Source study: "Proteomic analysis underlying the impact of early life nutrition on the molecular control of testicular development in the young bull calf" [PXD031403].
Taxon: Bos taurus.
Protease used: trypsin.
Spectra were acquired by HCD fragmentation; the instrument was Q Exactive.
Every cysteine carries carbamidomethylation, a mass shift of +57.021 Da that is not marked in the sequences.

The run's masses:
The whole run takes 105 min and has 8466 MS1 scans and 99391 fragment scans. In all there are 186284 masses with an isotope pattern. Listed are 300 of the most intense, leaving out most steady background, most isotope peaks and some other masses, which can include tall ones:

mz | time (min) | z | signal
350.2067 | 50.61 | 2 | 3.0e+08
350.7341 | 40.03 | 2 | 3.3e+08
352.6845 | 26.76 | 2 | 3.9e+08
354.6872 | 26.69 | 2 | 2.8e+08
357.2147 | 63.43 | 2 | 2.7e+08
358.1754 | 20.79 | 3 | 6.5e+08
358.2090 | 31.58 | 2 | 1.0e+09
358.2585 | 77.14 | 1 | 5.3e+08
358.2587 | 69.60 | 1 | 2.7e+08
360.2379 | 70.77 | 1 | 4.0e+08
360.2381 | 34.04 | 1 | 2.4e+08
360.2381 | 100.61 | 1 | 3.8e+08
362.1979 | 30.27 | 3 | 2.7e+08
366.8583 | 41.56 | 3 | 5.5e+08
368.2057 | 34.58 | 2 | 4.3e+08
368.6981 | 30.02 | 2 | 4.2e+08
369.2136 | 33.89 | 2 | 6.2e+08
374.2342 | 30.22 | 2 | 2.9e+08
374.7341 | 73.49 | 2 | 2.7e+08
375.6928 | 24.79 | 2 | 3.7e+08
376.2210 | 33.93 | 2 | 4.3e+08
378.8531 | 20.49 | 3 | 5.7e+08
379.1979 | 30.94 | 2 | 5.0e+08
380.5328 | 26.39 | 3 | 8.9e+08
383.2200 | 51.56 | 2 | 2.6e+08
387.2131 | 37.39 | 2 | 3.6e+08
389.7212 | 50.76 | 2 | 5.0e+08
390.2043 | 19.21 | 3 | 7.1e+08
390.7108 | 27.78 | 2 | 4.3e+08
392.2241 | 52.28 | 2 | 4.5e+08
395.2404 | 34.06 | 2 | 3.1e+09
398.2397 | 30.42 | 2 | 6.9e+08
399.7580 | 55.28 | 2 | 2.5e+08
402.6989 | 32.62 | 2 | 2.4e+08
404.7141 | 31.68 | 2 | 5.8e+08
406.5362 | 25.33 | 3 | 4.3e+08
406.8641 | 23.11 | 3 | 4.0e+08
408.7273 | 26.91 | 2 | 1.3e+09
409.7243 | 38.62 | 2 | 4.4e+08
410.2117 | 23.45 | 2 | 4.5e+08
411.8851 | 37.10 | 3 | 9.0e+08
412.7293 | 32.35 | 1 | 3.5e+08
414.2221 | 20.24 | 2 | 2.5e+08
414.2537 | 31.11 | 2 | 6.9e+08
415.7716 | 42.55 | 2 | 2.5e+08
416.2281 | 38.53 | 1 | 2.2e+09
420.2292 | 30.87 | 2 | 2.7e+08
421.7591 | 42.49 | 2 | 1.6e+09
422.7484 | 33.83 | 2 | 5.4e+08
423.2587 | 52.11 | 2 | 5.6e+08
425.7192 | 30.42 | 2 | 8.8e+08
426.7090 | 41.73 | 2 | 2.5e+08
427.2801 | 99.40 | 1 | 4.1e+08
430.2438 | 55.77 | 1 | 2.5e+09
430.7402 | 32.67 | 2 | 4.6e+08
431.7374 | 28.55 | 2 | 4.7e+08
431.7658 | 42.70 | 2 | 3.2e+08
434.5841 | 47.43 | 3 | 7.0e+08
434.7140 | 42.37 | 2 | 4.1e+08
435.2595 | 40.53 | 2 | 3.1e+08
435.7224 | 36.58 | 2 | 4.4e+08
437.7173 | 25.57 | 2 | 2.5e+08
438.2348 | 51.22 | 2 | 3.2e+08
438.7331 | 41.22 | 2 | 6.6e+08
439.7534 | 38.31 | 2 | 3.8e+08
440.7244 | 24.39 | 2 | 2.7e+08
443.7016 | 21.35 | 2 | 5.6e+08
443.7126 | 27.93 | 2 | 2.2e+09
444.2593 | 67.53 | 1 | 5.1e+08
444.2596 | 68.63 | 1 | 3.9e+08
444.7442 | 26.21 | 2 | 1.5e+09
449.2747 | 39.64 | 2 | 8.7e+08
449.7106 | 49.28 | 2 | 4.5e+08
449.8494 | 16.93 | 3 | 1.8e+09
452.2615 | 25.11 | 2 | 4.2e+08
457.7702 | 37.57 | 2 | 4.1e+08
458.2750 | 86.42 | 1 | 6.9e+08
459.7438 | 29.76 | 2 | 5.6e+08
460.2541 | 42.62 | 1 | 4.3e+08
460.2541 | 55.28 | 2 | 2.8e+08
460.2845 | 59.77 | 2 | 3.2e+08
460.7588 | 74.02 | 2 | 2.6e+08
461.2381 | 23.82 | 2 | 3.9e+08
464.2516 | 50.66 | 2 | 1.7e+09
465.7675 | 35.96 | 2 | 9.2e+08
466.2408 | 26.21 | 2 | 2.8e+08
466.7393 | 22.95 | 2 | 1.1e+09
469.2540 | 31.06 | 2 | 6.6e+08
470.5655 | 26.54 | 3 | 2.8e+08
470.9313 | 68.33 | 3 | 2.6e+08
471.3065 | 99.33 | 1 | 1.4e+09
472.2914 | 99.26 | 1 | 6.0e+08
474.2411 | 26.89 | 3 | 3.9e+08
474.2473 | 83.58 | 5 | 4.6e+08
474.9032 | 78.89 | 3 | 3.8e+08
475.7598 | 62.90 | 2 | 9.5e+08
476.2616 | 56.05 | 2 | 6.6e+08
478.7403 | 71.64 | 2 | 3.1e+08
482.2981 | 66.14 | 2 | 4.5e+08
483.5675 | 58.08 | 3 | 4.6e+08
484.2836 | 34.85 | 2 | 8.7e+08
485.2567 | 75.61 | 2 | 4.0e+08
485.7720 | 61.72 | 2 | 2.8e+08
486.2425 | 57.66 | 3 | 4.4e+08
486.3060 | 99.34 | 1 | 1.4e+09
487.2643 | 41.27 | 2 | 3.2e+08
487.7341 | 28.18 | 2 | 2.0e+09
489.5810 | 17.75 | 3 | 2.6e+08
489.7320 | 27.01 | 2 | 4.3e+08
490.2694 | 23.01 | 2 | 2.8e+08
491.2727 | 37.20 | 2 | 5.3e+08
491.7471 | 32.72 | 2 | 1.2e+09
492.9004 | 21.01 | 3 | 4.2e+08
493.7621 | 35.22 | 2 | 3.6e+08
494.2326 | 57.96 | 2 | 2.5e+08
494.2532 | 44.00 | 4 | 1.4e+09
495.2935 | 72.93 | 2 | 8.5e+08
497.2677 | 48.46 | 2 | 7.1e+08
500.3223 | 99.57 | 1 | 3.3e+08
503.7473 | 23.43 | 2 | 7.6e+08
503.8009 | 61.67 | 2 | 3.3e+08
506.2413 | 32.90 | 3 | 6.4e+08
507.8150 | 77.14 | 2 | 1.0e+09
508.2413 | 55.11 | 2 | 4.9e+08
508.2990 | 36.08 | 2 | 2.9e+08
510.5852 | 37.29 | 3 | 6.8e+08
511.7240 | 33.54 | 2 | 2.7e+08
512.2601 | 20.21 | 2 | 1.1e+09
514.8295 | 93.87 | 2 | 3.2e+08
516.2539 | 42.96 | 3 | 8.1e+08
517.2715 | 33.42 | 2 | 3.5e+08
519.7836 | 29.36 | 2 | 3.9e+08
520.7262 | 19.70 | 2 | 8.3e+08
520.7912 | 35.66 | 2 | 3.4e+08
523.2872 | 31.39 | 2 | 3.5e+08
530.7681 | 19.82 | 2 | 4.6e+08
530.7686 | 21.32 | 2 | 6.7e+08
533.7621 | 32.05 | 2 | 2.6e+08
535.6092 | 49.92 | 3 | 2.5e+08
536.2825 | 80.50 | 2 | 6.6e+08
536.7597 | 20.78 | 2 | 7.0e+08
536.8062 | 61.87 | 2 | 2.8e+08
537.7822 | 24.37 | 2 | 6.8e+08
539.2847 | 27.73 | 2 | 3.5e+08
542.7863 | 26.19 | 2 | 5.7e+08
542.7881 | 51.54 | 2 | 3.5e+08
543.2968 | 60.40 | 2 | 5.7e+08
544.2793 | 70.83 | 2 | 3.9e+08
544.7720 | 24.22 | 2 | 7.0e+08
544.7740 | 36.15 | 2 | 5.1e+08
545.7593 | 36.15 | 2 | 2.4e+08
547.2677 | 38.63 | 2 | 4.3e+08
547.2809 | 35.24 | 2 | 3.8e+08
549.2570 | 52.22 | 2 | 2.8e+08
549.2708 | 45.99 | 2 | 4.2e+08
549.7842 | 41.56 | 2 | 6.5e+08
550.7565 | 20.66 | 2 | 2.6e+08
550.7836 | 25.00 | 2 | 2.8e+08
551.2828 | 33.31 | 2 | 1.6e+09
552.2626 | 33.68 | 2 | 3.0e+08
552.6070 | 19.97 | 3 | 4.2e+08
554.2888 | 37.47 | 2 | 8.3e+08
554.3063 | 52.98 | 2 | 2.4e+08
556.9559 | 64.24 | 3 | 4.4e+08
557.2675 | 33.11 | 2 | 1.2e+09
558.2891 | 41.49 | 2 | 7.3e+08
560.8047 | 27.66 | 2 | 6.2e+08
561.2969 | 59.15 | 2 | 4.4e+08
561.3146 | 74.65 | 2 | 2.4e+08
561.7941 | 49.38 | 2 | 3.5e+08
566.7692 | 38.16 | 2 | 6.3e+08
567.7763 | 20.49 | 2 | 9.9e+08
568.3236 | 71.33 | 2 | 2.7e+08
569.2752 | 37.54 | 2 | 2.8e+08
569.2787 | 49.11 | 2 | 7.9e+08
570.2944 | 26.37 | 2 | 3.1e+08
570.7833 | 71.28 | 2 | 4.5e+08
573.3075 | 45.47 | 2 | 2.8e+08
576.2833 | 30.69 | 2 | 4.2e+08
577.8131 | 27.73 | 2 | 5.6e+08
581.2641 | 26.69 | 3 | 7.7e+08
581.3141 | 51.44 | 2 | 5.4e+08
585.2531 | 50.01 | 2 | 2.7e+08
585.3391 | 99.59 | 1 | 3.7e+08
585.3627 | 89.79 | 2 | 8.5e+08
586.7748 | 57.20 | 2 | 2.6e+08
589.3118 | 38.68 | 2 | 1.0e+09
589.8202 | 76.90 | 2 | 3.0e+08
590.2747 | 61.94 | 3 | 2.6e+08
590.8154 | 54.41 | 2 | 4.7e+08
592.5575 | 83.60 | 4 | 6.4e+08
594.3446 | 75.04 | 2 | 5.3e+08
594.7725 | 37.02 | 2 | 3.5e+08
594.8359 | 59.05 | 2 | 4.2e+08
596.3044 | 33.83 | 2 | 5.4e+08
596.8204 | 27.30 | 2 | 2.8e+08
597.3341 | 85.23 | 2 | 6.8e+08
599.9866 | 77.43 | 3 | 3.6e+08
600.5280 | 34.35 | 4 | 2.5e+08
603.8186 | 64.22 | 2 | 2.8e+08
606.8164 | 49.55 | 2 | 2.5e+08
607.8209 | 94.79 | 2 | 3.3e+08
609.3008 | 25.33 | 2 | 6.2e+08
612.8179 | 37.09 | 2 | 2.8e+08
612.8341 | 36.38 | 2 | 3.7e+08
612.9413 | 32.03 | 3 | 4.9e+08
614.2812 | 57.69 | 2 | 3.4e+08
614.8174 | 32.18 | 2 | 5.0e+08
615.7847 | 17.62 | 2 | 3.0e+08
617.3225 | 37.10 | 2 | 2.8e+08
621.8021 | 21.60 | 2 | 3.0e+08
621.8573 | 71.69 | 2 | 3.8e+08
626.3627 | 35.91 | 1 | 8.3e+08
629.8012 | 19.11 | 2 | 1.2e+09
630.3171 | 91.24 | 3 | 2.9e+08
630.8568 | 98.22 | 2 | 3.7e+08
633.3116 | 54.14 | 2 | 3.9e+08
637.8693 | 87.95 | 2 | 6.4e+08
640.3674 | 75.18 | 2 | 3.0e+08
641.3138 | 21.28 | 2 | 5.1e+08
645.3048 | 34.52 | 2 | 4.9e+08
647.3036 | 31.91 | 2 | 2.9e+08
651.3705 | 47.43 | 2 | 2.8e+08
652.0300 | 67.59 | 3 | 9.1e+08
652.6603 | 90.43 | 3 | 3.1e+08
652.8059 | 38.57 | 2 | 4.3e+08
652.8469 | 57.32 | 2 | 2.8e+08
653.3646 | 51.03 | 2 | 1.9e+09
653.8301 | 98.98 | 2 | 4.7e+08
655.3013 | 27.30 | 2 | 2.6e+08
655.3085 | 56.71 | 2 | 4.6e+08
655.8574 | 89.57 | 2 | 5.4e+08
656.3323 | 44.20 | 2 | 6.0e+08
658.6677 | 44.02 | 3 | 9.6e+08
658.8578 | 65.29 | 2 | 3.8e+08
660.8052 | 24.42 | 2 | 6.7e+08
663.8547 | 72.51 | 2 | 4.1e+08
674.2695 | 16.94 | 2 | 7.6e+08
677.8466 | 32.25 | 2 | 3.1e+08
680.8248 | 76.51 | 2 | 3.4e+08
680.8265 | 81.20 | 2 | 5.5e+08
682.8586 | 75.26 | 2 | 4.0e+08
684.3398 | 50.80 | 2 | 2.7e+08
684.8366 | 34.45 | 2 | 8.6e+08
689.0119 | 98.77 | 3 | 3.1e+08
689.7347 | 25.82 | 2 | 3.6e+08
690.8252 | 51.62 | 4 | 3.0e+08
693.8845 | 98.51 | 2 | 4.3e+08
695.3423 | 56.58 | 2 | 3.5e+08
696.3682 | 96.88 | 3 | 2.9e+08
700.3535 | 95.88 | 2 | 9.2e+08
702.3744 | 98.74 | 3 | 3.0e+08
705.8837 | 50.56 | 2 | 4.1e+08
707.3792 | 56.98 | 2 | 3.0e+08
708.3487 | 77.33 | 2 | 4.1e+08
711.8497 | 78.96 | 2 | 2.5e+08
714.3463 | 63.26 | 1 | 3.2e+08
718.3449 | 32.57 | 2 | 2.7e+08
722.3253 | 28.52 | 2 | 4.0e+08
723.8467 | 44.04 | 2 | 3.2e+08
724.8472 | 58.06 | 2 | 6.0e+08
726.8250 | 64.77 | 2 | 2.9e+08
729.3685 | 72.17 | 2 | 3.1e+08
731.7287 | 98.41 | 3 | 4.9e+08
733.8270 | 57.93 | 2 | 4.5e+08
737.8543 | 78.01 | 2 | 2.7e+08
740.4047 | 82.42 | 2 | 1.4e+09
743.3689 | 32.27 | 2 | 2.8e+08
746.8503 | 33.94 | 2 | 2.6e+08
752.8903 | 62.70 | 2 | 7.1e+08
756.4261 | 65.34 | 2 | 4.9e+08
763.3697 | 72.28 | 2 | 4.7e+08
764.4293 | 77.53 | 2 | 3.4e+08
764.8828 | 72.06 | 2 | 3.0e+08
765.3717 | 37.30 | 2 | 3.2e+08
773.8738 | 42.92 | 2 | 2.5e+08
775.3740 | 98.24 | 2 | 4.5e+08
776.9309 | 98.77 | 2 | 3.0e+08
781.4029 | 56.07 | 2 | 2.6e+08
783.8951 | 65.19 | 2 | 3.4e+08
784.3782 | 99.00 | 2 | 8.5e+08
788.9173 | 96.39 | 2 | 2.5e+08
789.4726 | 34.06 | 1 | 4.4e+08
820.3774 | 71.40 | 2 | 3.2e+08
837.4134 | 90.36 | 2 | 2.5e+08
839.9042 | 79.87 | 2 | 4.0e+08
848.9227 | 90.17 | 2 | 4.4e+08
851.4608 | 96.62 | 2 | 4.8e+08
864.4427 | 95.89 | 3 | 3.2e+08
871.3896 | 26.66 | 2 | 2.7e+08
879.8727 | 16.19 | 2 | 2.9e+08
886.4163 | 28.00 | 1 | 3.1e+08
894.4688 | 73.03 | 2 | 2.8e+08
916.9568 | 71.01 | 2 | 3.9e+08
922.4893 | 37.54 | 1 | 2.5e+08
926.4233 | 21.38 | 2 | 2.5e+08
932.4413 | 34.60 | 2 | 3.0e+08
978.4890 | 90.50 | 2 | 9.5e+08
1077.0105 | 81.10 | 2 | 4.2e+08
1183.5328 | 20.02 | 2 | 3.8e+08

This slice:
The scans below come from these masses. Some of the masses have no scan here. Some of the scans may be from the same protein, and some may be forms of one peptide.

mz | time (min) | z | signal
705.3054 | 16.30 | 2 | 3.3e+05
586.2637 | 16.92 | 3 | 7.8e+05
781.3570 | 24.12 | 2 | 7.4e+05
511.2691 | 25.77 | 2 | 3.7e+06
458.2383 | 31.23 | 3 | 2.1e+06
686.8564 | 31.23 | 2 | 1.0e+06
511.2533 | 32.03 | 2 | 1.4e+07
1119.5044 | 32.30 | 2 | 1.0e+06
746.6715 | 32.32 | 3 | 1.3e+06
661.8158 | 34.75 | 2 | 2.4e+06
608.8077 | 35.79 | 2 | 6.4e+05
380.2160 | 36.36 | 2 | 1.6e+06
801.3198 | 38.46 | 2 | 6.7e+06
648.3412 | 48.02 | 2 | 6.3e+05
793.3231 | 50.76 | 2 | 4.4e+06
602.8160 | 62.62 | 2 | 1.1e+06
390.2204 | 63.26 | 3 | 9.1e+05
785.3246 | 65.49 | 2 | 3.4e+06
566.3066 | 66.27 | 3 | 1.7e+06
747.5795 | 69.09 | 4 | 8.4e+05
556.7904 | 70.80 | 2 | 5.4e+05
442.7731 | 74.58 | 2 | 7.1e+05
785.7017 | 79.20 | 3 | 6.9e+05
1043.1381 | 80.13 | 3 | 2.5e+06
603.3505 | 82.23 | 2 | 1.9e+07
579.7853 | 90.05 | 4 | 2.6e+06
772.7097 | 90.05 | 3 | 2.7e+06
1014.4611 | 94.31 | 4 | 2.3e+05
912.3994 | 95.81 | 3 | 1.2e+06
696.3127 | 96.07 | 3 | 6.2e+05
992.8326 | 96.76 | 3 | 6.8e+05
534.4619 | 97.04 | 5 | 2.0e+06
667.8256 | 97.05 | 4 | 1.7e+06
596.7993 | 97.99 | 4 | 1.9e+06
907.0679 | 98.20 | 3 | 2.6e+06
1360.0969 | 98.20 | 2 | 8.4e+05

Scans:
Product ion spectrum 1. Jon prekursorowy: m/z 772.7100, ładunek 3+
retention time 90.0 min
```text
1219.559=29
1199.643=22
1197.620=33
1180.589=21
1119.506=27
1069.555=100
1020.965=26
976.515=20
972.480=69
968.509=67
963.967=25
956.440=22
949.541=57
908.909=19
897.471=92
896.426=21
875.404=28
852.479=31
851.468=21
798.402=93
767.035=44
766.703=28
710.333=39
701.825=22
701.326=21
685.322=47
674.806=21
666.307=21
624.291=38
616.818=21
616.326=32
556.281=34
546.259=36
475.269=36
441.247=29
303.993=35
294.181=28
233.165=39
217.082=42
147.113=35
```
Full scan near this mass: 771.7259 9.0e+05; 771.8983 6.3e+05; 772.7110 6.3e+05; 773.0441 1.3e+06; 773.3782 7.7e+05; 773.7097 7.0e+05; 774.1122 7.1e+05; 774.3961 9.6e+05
Annotated peaks: y9 1069.555; y6 798.402; y7 897.471; y16 2+ 972.480; y8 968.509; y5 685.322; prec-NH3 3+ 767.035; a2 217.082; b12 2+ 710.333; b10 2+ 624.291; y1 147.113; y4 556.281; y10 1197.620; y3 441.247; y2 294.181; prec-H2O 3+ 766.703; b9 1119.506; y16-NH3 2+ 963.967; b8 956.440; b12-NH3 2+ 701.825; y10-NH3 1180.589; b11-NH3 2+ 666.307; b12-H2O 2+ 701.326; b11 2+ 674.806
Sequence: DEKPRDQSYQTAVLEDFFK
Confidence: 99%
Alternative assignments: -

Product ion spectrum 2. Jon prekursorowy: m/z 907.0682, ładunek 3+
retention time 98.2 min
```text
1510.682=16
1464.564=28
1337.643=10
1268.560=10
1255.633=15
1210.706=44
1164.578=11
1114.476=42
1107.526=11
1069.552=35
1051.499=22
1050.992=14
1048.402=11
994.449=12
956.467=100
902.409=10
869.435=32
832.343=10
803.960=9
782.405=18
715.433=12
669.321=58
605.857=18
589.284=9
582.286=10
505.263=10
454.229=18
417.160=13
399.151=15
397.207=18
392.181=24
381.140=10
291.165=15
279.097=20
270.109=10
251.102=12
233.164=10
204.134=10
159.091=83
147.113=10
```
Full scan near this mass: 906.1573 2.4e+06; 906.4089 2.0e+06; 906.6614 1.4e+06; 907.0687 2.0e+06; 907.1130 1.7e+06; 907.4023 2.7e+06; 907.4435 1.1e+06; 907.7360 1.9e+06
Annotated peaks: y9 956.467; Imm-W 159.091; y6 669.321; y10 1069.552; y8 869.435; b13 1464.564; y4 454.229; y7 782.405; y3 291.165; b4-H2O 399.151; y11 1255.633; b4 417.160; YS internal 251.102; y2 204.134; y1 147.113; b8 832.343; y5 582.286
Sequence: EGETPGNFMEDEQWLSSISQYSGK
Confidence: 99%
Alternative assignments: -

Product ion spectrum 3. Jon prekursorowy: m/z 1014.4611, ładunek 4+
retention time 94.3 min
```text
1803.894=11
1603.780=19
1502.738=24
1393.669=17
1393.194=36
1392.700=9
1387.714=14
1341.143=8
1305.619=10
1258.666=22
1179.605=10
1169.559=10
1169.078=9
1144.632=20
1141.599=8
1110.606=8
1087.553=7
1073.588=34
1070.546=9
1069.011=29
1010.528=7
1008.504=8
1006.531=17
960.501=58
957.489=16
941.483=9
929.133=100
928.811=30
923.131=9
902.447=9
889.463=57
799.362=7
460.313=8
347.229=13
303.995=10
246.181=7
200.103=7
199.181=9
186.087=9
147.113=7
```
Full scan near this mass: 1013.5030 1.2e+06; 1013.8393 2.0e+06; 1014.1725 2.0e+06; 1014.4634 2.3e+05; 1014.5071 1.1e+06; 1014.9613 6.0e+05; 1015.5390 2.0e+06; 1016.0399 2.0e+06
Annotated peaks: y20 2+ 1069.011; y25 2+ 1305.619; y22 2+ 1169.078; y8 941.483; y26 2+ 1341.143; y15 2+ 799.362
Sequence: [+42.0106]-ASCPDSDNSWVLAGSESLPVETLGPESGNDPESERAPR
Confidence: 60%
Alternative assignments: something unlisted (40%)

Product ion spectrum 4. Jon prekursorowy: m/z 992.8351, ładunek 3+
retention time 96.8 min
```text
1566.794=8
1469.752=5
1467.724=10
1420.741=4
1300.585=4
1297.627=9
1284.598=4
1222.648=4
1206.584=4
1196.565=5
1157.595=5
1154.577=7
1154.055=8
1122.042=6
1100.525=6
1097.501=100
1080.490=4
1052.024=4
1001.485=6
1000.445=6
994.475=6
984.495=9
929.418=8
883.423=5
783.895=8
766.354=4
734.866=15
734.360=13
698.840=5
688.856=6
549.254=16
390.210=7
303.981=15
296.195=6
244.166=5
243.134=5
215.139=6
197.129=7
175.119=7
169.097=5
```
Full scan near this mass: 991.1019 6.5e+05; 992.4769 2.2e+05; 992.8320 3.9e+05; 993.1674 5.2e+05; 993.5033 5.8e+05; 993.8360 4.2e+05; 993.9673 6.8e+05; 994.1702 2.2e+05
Annotated peaks: y9 1097.501; y9 2+ 549.254; b14 2+ M+1 734.866; b14 2+ 734.360; b14 1467.724; b9 984.495; y11 1297.627; b15 2+ 783.895; y7 929.418; b15 1566.794; y3 390.210; y1 175.119; PV internal 197.129; a2 215.139; y8 1000.445; b13 2+ 698.840; y10 1196.565; PA internal 169.097; b2 243.134; y6 766.354; y9-NH3 1080.490
Sequence: EIAEAYLGHPVTN[+0.9840]AVITVPAYFNDSQR
Confidence: 85%
Alternative assignments: something unlisted (15%)

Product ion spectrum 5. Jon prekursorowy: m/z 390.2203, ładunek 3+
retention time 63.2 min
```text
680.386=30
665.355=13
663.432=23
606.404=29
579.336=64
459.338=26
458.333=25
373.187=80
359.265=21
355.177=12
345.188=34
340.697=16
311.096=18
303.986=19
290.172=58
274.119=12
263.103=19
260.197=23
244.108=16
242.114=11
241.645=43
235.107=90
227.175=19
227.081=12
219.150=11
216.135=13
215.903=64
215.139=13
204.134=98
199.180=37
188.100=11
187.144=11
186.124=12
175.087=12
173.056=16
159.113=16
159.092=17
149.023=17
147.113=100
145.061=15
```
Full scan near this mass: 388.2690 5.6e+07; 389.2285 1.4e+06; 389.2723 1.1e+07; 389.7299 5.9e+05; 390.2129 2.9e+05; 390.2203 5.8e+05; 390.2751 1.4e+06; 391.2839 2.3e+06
Annotated peaks: a2 235.107; y5 579.336; y5 2+ 290.172; y4 2+ 241.645; y6 680.386; b2 263.103; y6 2+ 340.697
Sequence: DFLITPHVAR
Confidence: 90%
Alternative assignments: -

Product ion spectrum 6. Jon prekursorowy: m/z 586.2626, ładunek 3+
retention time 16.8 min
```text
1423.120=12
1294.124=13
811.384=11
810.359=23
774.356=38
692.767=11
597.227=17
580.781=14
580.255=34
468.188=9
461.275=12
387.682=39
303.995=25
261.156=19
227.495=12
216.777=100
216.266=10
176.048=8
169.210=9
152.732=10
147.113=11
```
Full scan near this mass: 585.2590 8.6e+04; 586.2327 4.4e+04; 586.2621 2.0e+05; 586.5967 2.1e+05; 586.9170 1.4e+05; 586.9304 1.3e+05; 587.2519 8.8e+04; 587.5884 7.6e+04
Annotated peaks: prec-H2O 3+ 580.255; y14 2+ 810.359; y2 261.156; b5 597.227; y10 2+ 580.781; y4 461.275; y1 147.113; b4 468.188
Sequence: HSENEPSDREDSLNK
Confidence: 90%
Alternative assignments: -

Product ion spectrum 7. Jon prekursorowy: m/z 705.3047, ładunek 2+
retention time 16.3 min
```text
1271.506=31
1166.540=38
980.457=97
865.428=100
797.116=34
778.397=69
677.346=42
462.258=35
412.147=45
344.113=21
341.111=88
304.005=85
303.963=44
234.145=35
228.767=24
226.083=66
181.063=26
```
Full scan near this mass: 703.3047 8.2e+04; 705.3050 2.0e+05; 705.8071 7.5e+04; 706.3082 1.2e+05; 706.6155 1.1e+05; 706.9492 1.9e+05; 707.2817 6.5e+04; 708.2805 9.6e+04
Annotated peaks: y8 865.428; y9 980.457; b3-H2O 341.111; y7 778.397; b2-H2O 226.083; b4-H2O 412.147; y6 677.346; y2 234.145; y4 462.258
Sequence: ENDADSTSQVESK
Confidence: 99%
Alternative assignments: -

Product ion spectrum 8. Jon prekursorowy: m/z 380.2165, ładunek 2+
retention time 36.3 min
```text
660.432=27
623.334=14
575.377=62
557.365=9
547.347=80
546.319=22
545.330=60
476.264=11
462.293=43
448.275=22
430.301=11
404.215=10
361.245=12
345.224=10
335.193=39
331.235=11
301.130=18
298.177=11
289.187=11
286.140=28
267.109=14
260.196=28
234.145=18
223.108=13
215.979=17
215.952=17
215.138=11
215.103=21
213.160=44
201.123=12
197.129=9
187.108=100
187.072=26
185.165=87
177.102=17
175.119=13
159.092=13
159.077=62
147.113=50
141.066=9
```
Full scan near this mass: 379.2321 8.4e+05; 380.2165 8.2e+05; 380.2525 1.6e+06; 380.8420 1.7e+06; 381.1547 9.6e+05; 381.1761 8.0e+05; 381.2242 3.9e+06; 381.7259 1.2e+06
Annotated peaks: a2 187.108; y5 545.330; y1 147.113; DVA internal 286.140; y2 260.196; b2 215.103; y4 430.301; y3 331.235
Sequence: DVDVALK
Confidence: 99%
Alternative assignments: -

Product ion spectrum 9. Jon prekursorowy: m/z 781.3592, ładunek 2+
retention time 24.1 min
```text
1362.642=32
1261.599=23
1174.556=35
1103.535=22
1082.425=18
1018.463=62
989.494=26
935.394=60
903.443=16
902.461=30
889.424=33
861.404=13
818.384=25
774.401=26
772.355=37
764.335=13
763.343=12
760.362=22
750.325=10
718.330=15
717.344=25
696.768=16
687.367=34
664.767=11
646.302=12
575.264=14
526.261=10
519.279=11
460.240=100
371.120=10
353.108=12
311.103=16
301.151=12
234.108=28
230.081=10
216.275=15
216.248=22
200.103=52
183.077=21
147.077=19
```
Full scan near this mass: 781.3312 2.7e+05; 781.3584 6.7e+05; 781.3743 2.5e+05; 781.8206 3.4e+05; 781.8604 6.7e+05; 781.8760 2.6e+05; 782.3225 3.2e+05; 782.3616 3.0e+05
Annotated peaks: prec-H2O 2+ 772.355; y7 687.367; y10 902.461; y11 989.494; y8 774.401; y14 1261.599; y12 1103.535; y5 519.279; b4-NH3 371.120
Sequence: QN[+0.9840]GSANSGASPASGLDK
Confidence: 98%
Alternative assignments: -

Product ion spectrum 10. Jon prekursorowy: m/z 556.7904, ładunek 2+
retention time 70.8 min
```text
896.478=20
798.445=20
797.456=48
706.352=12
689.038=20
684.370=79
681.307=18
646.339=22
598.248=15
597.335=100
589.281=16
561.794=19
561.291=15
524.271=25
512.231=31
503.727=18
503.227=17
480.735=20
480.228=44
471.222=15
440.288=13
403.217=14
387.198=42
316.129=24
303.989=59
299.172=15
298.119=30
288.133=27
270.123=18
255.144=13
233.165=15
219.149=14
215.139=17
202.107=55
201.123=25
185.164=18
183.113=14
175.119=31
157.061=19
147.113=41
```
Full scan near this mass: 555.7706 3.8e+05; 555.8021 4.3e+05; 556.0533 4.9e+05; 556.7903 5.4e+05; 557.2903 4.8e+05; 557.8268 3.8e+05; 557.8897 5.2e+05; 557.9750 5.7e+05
Annotated peaks: y5 597.335; y6 684.370; y7 797.456; y3 387.198; y1 175.119; b2-H2O 298.119; a2 288.133; b2 316.129; y5 2+ 299.172
Sequence: EWLSPLPDR
Confidence: 99%
Alternative assignments: -

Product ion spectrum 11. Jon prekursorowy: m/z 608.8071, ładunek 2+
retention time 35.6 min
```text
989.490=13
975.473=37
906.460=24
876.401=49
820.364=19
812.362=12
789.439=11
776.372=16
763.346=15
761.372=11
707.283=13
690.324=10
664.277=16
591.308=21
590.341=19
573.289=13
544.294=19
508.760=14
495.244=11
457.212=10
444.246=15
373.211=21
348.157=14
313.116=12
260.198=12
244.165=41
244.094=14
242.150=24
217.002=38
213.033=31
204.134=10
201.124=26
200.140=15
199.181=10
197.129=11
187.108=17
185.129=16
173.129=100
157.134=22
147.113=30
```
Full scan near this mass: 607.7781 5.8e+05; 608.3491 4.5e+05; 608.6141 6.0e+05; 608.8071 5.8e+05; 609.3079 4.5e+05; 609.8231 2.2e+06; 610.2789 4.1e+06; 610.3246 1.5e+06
Annotated peaks: y8 876.401; y9 975.473; y1 147.113; b3 242.150; y5 573.289; y7 761.372
Sequence: GAIVDTSPDVDK
Confidence: 90%
Alternative assignments: -

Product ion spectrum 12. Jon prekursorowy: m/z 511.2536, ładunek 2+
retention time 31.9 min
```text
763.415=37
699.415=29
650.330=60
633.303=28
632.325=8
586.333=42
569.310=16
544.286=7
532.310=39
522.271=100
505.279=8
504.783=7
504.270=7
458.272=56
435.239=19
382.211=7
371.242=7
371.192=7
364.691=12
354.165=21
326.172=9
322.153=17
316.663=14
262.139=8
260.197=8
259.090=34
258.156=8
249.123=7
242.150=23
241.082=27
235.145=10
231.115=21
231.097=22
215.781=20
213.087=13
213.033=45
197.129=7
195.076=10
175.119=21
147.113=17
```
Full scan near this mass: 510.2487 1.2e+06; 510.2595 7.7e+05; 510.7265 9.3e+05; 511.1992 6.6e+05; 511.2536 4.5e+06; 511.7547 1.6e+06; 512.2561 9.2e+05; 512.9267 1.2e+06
Annotated peaks: y4 522.271; y5 650.330; y4-CH4SO 458.272; y5-CH4SO 586.333; y6 763.415; b2 259.090; y6-CH4SO 699.415; y5-NH3 633.303; b2-H2O 241.082; LQ internal 242.150; a2 231.097; y1 175.119; b3-H2O 354.165; y3 435.239; y2 322.153; y5-H2O 2+ 316.663; y2-CH4SO 258.156; y5-H2O 632.325; y3-CH4SO 371.242; y6 2+ 382.211; ELQ internal 371.192
Sequence: EELQSLM[+15.9949]R
Confidence: 99%
Alternative assignments: -

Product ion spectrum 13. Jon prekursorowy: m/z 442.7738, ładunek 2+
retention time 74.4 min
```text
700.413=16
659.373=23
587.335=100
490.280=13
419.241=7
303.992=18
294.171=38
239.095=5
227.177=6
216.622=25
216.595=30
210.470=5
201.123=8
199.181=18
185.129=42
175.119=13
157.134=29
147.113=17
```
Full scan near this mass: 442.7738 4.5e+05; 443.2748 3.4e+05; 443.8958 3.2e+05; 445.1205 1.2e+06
Annotated peaks: y5 587.335; b2 185.129; y5 2+ 294.171; a2 157.134; LL-CO internal 199.181; y6 700.413; y4 490.280; y1 175.119; y3 419.241; LL internal 227.177
Sequence: ALLPAMIR
Confidence: 99%
Alternative assignments: -

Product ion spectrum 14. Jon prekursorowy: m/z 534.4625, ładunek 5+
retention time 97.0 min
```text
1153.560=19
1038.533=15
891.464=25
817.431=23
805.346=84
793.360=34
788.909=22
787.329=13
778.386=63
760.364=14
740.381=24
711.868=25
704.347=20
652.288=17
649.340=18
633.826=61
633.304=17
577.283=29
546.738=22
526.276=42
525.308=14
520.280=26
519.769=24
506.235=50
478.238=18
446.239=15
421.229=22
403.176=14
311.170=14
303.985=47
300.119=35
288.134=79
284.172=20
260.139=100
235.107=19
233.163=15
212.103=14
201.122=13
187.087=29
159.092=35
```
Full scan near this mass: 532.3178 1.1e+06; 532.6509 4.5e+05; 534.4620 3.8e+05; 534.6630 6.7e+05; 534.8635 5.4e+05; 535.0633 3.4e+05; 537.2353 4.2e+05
Annotated peaks: a2 260.139; b2 288.134; y6 778.386; y10 2+ 633.826; PDHGV internal 506.235; y14 3+ 526.276; PSD internal 300.119; Imm-W 159.092; b7 793.360; y9 2+ 577.283; y7 891.464; y12 2+ 711.868; y8 2+ 519.769; y13 2+ 740.381; y14 2+ 788.909; y3 421.229; b10 2+ 546.738; y2 284.172; y9 1153.560; y5 649.340; b13 2+ 652.288; y8 1038.533; y7 2+ 446.239; PGGV internal 311.170; PGG internal 212.103; y6-H2O 760.364
Sequence: TWPDHGVPSDPGGVLDFLEEVHHK
Confidence: 99%
Alternative assignments: -

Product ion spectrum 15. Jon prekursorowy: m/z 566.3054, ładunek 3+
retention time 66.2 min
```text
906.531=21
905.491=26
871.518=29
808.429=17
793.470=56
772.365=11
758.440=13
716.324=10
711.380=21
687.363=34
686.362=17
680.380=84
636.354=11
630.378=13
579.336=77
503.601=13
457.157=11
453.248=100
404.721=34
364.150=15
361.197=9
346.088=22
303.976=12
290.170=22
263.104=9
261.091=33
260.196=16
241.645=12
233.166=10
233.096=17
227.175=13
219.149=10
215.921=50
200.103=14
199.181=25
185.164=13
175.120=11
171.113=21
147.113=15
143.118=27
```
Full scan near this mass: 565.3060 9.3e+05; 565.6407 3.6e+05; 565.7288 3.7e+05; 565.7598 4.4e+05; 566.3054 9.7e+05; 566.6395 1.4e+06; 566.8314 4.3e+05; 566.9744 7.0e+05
Compared with scan 5, the neutral mass is about 528.26 Da heavier. The peaks in common include scan 5's y4 2+, y5, y5 2+ and y6.
Annotated peaks: y6 680.380; y5 579.336; y7 793.470; a2 143.118; y5 2+ 290.170; b2 171.113; TDF internal 364.150; y4 2+ 241.645; y1 175.120
Sequence: VAQETDFLITPHVAR
Confidence: 90%
Alternative assignments: -

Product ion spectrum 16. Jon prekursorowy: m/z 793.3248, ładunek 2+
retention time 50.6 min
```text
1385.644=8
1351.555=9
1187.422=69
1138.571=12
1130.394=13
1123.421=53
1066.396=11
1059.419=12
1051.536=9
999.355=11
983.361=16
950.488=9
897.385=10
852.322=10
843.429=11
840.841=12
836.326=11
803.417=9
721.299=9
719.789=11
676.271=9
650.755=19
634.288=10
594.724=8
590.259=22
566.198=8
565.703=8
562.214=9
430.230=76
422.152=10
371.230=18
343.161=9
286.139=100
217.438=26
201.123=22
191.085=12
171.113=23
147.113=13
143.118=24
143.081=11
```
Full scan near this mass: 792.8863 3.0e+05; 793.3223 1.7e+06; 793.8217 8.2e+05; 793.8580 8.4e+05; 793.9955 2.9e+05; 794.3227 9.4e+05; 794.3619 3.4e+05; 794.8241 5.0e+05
Annotated peaks: b3 286.139; y4 430.230; y10 1187.422; y10-CH4SO 1123.421; a2 143.118; b2 171.113; y5 590.259; y11 2+ 650.755; y8 983.361; y9 1130.394; y1 147.113; y9-CH4SO 1066.396; y7 836.326; y6 721.299; y9 2+ 565.703
Sequence: GLDIGM[+15.9949]M[+15.9949]DMCPGEK
Confidence: 95%
Alternative assignments: -

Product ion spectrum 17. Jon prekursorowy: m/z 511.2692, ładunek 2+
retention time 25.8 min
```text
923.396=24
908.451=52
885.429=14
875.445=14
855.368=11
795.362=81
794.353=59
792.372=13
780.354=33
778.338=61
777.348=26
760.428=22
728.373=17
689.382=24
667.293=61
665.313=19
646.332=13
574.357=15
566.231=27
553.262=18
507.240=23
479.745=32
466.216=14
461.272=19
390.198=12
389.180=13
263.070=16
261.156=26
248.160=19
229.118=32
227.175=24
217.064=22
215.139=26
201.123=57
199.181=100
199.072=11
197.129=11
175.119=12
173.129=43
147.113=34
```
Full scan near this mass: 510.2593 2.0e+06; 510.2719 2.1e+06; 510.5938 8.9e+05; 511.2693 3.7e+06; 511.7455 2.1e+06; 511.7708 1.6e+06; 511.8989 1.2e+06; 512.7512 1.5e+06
Annotated peaks: a2 199.181; y6 795.362; y6-NH3 778.338; y7 908.451; y1 147.113; y2 261.156; y6-H2O 777.348; b2 227.175; y4 553.262; y6-H2O 2+ 389.180; y3 390.198
Sequence: ILQNYENK
Confidence: 99%
Alternative assignments: -
Apparently also in the isolation window: M[+15.9949]DADINVTK/2 at m/z 511.74, with y2 248.160; b2 263.070; y4 461.272; y5 574.357; y6 689.382; y8 875.445

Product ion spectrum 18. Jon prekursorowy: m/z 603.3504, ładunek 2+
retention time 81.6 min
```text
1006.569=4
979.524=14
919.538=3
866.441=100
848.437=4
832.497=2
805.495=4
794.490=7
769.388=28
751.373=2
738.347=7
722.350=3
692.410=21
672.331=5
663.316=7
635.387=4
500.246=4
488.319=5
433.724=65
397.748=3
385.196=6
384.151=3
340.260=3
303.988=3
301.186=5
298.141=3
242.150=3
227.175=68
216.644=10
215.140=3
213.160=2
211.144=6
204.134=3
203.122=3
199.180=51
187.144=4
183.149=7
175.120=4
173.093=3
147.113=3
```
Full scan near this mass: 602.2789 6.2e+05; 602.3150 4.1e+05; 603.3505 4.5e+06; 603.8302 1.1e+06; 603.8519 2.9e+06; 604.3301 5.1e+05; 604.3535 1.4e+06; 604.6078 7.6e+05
Annotated peaks: y8 866.441; b2 227.175; y8 2+ 433.724; a2 199.180; y7 769.388; y9 979.524; IP-CO internal 183.149; PPSFAY internal 663.316; y7 2+ 385.196; IP internal 211.144; y6 672.331; y8-H2O 848.437; y1 147.113; b3 340.260; y2 204.134; y7-H2O 751.373
Sequence: LIIPPSFAYGK
Confidence: 99%
Alternative assignments: -
Apparently also in the isolation window: EASNLGFSLLR/2 at m/z 603.83, with y1 175.120; y4 488.319; y5 635.387; y6 692.410; y7 805.495; y8 919.538; y9 1006.569

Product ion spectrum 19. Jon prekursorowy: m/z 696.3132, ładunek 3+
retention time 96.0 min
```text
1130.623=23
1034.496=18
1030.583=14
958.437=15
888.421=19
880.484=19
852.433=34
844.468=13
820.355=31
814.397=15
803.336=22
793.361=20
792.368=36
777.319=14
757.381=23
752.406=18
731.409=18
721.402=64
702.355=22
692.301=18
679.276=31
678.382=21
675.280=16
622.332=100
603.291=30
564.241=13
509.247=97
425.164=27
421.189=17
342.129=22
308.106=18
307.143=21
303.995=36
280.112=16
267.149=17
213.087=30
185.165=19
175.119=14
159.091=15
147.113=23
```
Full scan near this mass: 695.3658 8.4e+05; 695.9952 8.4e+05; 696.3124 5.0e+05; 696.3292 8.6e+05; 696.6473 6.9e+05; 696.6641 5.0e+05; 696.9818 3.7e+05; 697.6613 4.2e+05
Annotated peaks: y6 820.355; y1 147.113; y6-NH3 803.336; y2 307.143; y5 692.301; y8 1034.496; y5-NH3 675.280; Imm-W 159.091; b6 777.319; y4 564.241
Sequence: QGFWEEFETLQQQECK
Confidence: 90%
Alternative assignments: -
Apparently also in the isolation window: CFIEEIPDETMVIGNYR/3 at m/z 695.99, with y1 175.119; b2 308.106; b3 421.189; y4 509.247; y5 622.332; b5 679.276; y6 721.402; y7 852.433

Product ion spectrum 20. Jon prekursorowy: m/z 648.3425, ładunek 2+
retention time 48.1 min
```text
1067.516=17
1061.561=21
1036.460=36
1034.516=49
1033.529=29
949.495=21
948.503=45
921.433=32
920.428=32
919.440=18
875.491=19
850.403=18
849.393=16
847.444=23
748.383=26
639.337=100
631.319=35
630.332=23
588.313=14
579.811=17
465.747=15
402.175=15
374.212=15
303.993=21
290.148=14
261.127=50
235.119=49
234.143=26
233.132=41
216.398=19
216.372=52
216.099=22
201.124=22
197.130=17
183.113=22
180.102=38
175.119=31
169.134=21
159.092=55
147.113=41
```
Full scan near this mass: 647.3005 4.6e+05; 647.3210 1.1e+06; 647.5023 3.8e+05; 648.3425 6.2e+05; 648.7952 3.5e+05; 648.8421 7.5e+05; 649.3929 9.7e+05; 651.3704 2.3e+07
Annotated peaks: prec-H2O 2+ 639.337; Imm-W 159.092; b2 235.119; y1 147.113; y2 234.143; y10 1061.561; y11 2+ 579.811
Sequence: HPWIAGDTALSK
Confidence: 90%
Alternative assignments: -

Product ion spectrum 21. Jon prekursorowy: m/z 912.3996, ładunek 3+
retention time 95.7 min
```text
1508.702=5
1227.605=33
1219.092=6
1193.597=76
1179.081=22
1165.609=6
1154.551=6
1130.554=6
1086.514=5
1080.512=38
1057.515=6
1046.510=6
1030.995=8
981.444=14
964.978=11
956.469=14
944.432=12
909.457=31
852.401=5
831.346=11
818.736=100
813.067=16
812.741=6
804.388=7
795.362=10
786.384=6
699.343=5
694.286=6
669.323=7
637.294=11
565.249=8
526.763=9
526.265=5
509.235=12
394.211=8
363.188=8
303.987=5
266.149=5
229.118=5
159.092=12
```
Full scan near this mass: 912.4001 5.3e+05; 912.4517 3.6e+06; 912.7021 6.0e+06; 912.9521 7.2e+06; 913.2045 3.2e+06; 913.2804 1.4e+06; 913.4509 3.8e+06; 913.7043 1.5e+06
Annotated peaks: y9 956.469; Imm-W 159.092; y10-NH3 2+ 526.763; y6 669.323; y10-H2O 2+ 526.265; y8-NH3 852.401
Sequence: EGETPGNFM[+15.9949]EDEQWLSSISQYSGK
Confidence: 60%
Alternative assignments: something unlisted (40%)

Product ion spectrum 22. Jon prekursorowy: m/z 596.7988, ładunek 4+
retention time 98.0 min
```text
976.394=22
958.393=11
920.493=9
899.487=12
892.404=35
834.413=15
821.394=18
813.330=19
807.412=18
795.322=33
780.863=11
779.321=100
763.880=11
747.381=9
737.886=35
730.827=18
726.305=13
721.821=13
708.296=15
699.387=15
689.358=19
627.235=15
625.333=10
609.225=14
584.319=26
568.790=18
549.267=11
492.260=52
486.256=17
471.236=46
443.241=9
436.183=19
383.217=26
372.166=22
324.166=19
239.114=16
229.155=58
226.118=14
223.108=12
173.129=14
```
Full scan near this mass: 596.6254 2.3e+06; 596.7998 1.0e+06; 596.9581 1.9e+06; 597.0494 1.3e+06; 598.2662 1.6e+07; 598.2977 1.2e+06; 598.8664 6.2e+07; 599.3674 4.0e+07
Annotated peaks: y5 699.387; y7 899.487
Sequence: GCIELDDLNENVLSLYNFKK
Confidence: 50%
Alternative assignments: something unlisted (50%)

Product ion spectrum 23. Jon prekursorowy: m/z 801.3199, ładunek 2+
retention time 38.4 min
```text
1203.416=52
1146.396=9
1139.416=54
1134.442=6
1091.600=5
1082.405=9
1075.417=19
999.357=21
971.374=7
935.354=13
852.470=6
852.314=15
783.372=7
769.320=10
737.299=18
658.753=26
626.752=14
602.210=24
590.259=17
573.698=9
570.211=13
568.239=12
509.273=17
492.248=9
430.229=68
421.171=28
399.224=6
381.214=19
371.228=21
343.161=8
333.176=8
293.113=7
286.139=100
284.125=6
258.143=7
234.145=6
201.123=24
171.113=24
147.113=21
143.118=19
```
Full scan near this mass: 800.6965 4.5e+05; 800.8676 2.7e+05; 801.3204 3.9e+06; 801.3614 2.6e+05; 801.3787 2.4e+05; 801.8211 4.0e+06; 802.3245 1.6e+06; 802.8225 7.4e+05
Against scan 16, the neutral mass is about 15.99 Da heavier. Shared peaks include that scan's b2, b3, y1, y4 and y5. Shifted by that mass, divided by the ion's charge: that scan's y6 to 737.299, y7 to 852.314, y9 to 1146.396, y9 2+ to 573.698, y10 to 1203.416.
Annotated peaks: b3 286.139; y4 430.229; y10-CH4SO 1139.416; y10 1203.416; y11 2+ 658.753; y10 2+ 602.210; b2 171.113; a4 371.228; y1 147.113; a2 143.118; b4-H2O 381.214; y6 737.299; y5 590.259; y7 852.314; y11-CH4SO 2+ 626.752; y10-CH4SO 2+ 570.211; prec-CH4SO 2+ 769.320; y9 2+ 573.698; y9 1146.396; y3 333.176; a3 258.143; b4 399.224; PGE internal 284.125
Sequence: GLDIGM[+31.9898]MDM[+15.9949]CPGEK
Confidence: 50%
Alternative assignments: GLDIGMM[+31.9898]DM[+15.9949]CPGEK (40%)

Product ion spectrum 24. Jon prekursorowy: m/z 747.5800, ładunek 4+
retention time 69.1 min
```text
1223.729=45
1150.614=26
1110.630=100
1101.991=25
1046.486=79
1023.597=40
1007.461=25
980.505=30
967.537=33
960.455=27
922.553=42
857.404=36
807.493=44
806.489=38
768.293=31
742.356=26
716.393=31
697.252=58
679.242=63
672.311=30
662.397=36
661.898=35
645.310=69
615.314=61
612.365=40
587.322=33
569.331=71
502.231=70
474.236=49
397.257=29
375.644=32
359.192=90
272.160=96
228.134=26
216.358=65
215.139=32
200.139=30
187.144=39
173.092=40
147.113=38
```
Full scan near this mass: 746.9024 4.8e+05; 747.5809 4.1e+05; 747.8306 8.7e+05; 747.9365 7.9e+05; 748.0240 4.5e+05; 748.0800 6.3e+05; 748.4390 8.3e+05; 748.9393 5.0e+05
Annotated peaks: y3 359.192; y19 2+ 1046.486; y5 569.331; b8-H2O 679.242; b8 697.252; y1 147.113; b9-H2O 2+ 375.644; b9 768.293; y13 2+ 716.393; y17 2+ 960.455; y20-NH3 2+ 1101.991
Sequence: GHDADGGSAQGDEEDDGPHFEPVVPLPDK
Confidence: 90%
Alternative assignments: -

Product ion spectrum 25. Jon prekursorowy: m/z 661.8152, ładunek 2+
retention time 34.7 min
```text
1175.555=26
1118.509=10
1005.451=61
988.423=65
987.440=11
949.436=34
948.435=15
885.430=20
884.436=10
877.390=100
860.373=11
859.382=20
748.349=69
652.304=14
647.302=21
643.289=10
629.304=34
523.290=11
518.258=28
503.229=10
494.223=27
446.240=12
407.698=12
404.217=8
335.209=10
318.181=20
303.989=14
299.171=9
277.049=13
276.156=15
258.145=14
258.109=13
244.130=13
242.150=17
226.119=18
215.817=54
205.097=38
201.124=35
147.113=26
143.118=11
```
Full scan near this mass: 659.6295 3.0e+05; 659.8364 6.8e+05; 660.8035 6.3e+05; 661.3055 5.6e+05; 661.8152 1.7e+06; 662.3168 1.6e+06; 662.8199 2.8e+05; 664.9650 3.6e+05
Annotated peaks: y7 877.390; y6 748.349; y8-NH3 988.423; y8 1005.451; b2 205.097; y4 518.258; y8-H2O 2+ 494.223; y1 147.113; y10 1175.555; y5 647.302; b3 318.181; y7-H2O 859.382; IQ internal 242.150; y2 276.156; y2-H2O 258.145; QE internal 258.109; b4 446.240; y8-H2O 987.440; y7-NH3 860.373; y8 2+ 503.229; GIQ internal 299.171; y3 404.217
Sequence: FGIQETENQEK
Confidence: 99%
Alternative assignments: -

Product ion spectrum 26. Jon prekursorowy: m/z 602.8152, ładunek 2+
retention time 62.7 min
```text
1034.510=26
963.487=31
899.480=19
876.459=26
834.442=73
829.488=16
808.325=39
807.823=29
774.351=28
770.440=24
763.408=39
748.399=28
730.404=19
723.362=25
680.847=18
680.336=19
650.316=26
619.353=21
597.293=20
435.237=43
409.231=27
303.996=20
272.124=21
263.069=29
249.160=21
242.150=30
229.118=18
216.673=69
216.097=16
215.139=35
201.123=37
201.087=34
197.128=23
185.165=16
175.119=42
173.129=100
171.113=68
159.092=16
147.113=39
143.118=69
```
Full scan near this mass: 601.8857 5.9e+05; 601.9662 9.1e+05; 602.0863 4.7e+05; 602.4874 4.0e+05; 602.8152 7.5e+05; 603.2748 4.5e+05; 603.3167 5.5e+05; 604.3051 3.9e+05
Annotated peaks: y7 834.442; a2 143.118; b2 171.113; y1 147.113; y6 763.408; y8 963.487; b3 242.150; y9 1034.510; y5 650.316; y7-CH4SO 770.440; AEA internal 272.124; y8-CH4SO 899.480
Sequence: GLAEALQM[+15.9949]EVK
Confidence: 99%
Alternative assignments: -

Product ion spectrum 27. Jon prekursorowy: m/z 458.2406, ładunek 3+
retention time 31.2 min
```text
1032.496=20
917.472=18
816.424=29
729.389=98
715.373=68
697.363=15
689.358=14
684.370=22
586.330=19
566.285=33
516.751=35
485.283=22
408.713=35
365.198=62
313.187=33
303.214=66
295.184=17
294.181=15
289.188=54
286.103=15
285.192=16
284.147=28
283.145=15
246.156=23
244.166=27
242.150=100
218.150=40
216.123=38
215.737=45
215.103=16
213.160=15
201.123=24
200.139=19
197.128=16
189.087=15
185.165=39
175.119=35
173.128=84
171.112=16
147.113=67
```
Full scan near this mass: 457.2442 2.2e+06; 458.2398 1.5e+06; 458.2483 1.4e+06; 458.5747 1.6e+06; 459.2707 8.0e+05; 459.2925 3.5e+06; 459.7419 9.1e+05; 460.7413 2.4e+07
Against scan 11, the neutral mass is about 156.10 Da heavier. Recurring here: scan 11's b3. Moved by the same mass: that scan's y1 to 303.214 (y2 here), y5 to 729.389 (y6 here), y7 to 917.472 (y8 here), y8 to 1032.496 (y9 here).
Annotated peaks: b3 242.150; y6 729.389; y2 303.214; y6 2+ 365.198; y7 2+ 408.713; y9 2+ 516.751; y1 175.119; y10 2+ 566.285; y7 816.424; y9 1032.496; y8 917.472
Sequence: GAIVDTSPDVDKR
Confidence: 99%
Alternative assignments: -

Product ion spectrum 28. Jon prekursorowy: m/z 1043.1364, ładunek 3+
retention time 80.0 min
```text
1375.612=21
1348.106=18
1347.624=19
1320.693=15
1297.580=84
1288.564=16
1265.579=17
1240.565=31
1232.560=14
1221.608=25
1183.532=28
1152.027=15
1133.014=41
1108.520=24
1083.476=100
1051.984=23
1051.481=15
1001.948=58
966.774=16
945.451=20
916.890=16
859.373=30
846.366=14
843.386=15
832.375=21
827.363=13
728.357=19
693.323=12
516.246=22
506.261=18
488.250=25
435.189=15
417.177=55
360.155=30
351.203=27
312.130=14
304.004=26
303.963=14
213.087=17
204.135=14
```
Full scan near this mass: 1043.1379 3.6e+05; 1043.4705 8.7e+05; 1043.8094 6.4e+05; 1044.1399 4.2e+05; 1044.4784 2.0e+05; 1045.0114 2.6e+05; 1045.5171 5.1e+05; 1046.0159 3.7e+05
Annotated peaks: y19 2+ 1083.476; y23 2+ 1297.580; y18 2+ 1001.948; b4-H2O 417.177; y20 2+ 1133.014; y22 2+ 1240.565; y15 2+ 859.373; b3-H2O 360.155; y21 2+ 1183.532; y3 351.203; y19-CH4SO 2+ M+1 1051.984; b5-H2O 516.246; y25 2+ 1375.612; y6 728.357; y23-CH4SO 2+ 1265.579; b2-H2O 213.087; y11 1288.564; y16 2+ 916.890; b4 435.189; y7 843.386; y19-CH4SO 2+ 1051.481; b8-NH3 846.366; y2 204.135; y12 2+ 693.323
Sequence: ETFGVNNTVYGIDAM[+15.9949]NPSSRDDFTEFGK
Confidence: 99%
Alternative assignments: -

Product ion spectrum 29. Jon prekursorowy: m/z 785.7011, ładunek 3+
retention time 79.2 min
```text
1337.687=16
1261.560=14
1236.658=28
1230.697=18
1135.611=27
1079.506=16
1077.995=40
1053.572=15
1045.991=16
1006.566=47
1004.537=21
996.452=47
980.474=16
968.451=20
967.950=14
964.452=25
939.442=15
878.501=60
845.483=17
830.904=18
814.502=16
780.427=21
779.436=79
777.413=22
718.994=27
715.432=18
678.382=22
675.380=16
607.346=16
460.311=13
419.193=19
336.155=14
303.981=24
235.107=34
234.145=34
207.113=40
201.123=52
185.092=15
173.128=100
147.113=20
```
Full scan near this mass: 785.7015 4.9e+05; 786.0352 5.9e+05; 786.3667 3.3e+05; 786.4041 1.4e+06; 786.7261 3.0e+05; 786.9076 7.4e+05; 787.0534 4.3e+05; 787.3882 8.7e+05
Annotated peaks: a2 173.128; b2 201.123; y19 2+ 996.452; y20 2+ 1077.995; y20 3+ 718.994; y18 2+ M+1 968.451; y15 2+ 830.904; y8 845.483; y6 675.380; y20-CH4SO 2+ 1045.991; y10 1053.572; y17 2+ 939.442; y18 2+ 967.950
Sequence: TVYGGGCSEMLM[+15.9949]AHAVTQLASR
Confidence: 60%
Alternative assignments: TVYGGGCSEM[+15.9949]LMAHAVTQLASR (25%)
Apparently also in the isolation window: SFTTEQVTAM[+15.9949]LLSK/2 at m/z 786.40, with y1 147.113; y2 234.145; b2 235.107; b3 336.155; y4 460.311; y5 607.346; y6 678.382; y7 779.436; y8 878.501; y9 1006.566; y10 1135.611; y11 1236.658

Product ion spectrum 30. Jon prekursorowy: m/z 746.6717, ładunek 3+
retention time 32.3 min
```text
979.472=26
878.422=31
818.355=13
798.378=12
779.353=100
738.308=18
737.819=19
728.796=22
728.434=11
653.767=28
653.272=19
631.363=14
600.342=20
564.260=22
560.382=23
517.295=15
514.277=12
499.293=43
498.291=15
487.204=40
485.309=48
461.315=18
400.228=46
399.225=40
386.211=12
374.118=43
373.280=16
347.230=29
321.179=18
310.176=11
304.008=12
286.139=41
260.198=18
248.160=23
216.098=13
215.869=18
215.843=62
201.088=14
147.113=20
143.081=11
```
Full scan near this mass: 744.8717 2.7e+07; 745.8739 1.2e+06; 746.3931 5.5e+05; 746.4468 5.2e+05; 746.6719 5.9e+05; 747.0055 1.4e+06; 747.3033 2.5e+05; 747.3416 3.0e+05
Annotated peaks: y7 779.353; LDG internal 286.139; y8 878.422; y9 979.472; y5 564.260; y1 147.113; y3 321.179; SAG internal 216.098; b2 143.081
Sequence: AAAEESAGTLDGGETVSQNESSK
Confidence: 90%
Alternative assignments: -

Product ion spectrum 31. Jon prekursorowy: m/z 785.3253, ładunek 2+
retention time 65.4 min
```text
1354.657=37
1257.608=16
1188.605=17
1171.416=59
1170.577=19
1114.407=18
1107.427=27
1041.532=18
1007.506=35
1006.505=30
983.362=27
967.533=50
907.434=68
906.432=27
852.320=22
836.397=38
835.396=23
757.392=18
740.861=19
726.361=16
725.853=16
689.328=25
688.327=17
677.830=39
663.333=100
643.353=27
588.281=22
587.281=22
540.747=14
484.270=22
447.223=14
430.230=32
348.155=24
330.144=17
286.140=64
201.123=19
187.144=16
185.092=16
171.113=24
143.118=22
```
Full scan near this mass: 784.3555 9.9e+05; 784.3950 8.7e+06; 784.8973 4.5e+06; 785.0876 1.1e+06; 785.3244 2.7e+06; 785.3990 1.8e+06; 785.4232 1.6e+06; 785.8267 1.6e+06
Against scan 16, the neutral mass is about 16.00 Da lighter. The peaks in common include that scan's b2, b3, y4 and y8. Moved by the same mass: that scan's y9 to 1114.407, y10 to 1171.416.
Annotated peaks: b3 286.140; y10 1171.416; y4 430.230; y8 983.362; y10-CH4SO 1107.427; b2 171.113; a2 143.118; y7 852.320; b6 587.281; y9 1114.407
Sequence: GLDIGMMDM[+15.9949]CPGEK
Confidence: 98%
Alternative assignments: -

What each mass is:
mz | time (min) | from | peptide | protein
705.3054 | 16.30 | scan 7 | ENDADSTSQVESK | RANBP2
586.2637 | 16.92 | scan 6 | HSENEPSDREDSLNK | IWS1
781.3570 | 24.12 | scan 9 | QN[+0.9840]GSANSGASPASGLDK | SPOCK2
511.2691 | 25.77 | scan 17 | ILQNYENK | RANBP2
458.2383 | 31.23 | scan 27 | GAIVDTSPDVDKR | DHRS7B
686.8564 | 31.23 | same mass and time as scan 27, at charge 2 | GAIVDTSPDVDKR | DHRS7B
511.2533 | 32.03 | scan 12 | EELQSLM[+15.9949]R | PBXIP1
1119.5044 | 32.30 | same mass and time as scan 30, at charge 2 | AAAEESAGTLDGGETVSQNESSK | PBXIP1
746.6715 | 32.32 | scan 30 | AAAEESAGTLDGGETVSQNESSK | PBXIP1
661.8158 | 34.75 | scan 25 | FGIQETENQEK | RANBP2
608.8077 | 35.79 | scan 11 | GAIVDTSPDVDK | DHRS7B
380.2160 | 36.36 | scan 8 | DVDVALK | TLN2
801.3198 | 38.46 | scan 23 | GLDIGM[+31.9898]MDM[+15.9949]CPGEK (site uncertain) | FKBP7
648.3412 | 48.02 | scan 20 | HPWIAGDTALSK | CAMK1D
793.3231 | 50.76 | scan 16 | GLDIGM[+15.9949]M[+15.9949]DMCPGEK | FKBP7
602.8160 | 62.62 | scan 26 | GLAEALQM[+15.9949]EVK | KDSR
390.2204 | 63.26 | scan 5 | DFLITPHVAR | RANBP2
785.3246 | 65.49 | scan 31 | GLDIGMMDM[+15.9949]CPGEK | FKBP7
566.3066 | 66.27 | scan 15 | VAQETDFLITPHVAR | RANBP2
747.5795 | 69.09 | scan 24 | GHDADGGSAQGDEEDDGPHFEPVVPLPDK | RANBP2
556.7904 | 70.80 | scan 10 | EWLSPLPDR | IWS1
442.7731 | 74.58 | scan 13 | ALLPAMIR | DHRS7B
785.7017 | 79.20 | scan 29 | TVYGGGCSEMLM[+15.9949]AHAVTQLASR (site uncertain) | CCT2
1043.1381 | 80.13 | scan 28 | ETFGVNNTVYGIDAM[+15.9949]NPSSRDDFTEFGK | EIF3J
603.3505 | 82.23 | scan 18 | LIIPPSFAYGK | FKBP7
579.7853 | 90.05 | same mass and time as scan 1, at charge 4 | DEKPRDQSYQTAVLEDFFK | FKBP7
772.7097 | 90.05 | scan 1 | DEKPRDQSYQTAVLEDFFK | FKBP7
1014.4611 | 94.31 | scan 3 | [+42.0106]-ASCPDSDNSWVLAGSESLPVETLGPESGNDPESERAPR (uncertain) | PBXIP1, if the peptide is right
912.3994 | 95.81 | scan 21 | EGETPGNFM[+15.9949]EDEQWLSSISQYSGK (uncertain) | SPOCK2, if the peptide is right
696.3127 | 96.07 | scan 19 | QGFWEEFETLQQQECK | PTPN11
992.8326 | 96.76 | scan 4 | EIAEAYLGHPVTN[+0.9840]AVITVPAYFNDSQR | HSPA1A (or a close relative)
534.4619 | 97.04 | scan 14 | TWPDHGVPSDPGGVLDFLEEVHHK | PTPN11
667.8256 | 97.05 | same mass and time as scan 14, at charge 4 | TWPDHGVPSDPGGVLDFLEEVHHK | PTPN11
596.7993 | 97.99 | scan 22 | GCIELDDLNENVLSLYNFKK (only a guess) | LAMA3, if the peptide is right
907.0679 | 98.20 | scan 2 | EGETPGNFMEDEQWLSSISQYSGK | SPOCK2
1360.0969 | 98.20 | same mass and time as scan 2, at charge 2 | EGETPGNFMEDEQWLSSISQYSGK | SPOCK2

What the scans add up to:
- Scans 1, 16, 18, 23 and 31: 3 peptides of peptidylprolyl isomerase (FKBP7, F6RD06). These scans cover residues 95-108, 111-121 and 181-199 of its 222 residues.
- Scans 2 and 9: 2 peptides of Testican-2 (SPOCK2, A0AAA9TT86). These scans cover residues 128-151 and 321-337 of its 521 residues. Scan 21 may belong here too.
- Scans 5, 7, 15, 17, 24 and 25: 6 peptides of E3 SUMO-protein ligase RanBP2 (RANBP2, A0A3Q1LLS4). These scans cover residues 1231-1259, 1797-1807, 2256-2263, 2338-2352 and 2722-2734 of its 3117 residues.
- Scans 6 and 10: 2 peptides of Interacts with SUPT6H, CTD assembly factor 1 (IWS1, A0ABI0NVB2). These scans cover residues 48-62 and 670-678 of its 871 residues.
- Scans 11, 13 and 27: 3 peptides of Dehydrogenase/reductase SDR family member 7B (DHRS7B, Q3T0R4). These scans cover residues 149-161 and 176-183 of its 325 residues.
- Scans 12 and 30: 2 peptides of Pre-B-cell leukemia transcription factor-interacting protein 1 (PBXIP1, A6QLY7). These scans cover residues 47-69 and 297-304 of its 727 residues. Scan 3 may belong here too.
- Scans 14 and 19: 2 peptides of Tyrosine-protein phosphatase non-receptor type (PTPN11, A0AAA9ST00). These scans cover residues 250-265 and 427-450 of its 598 residues.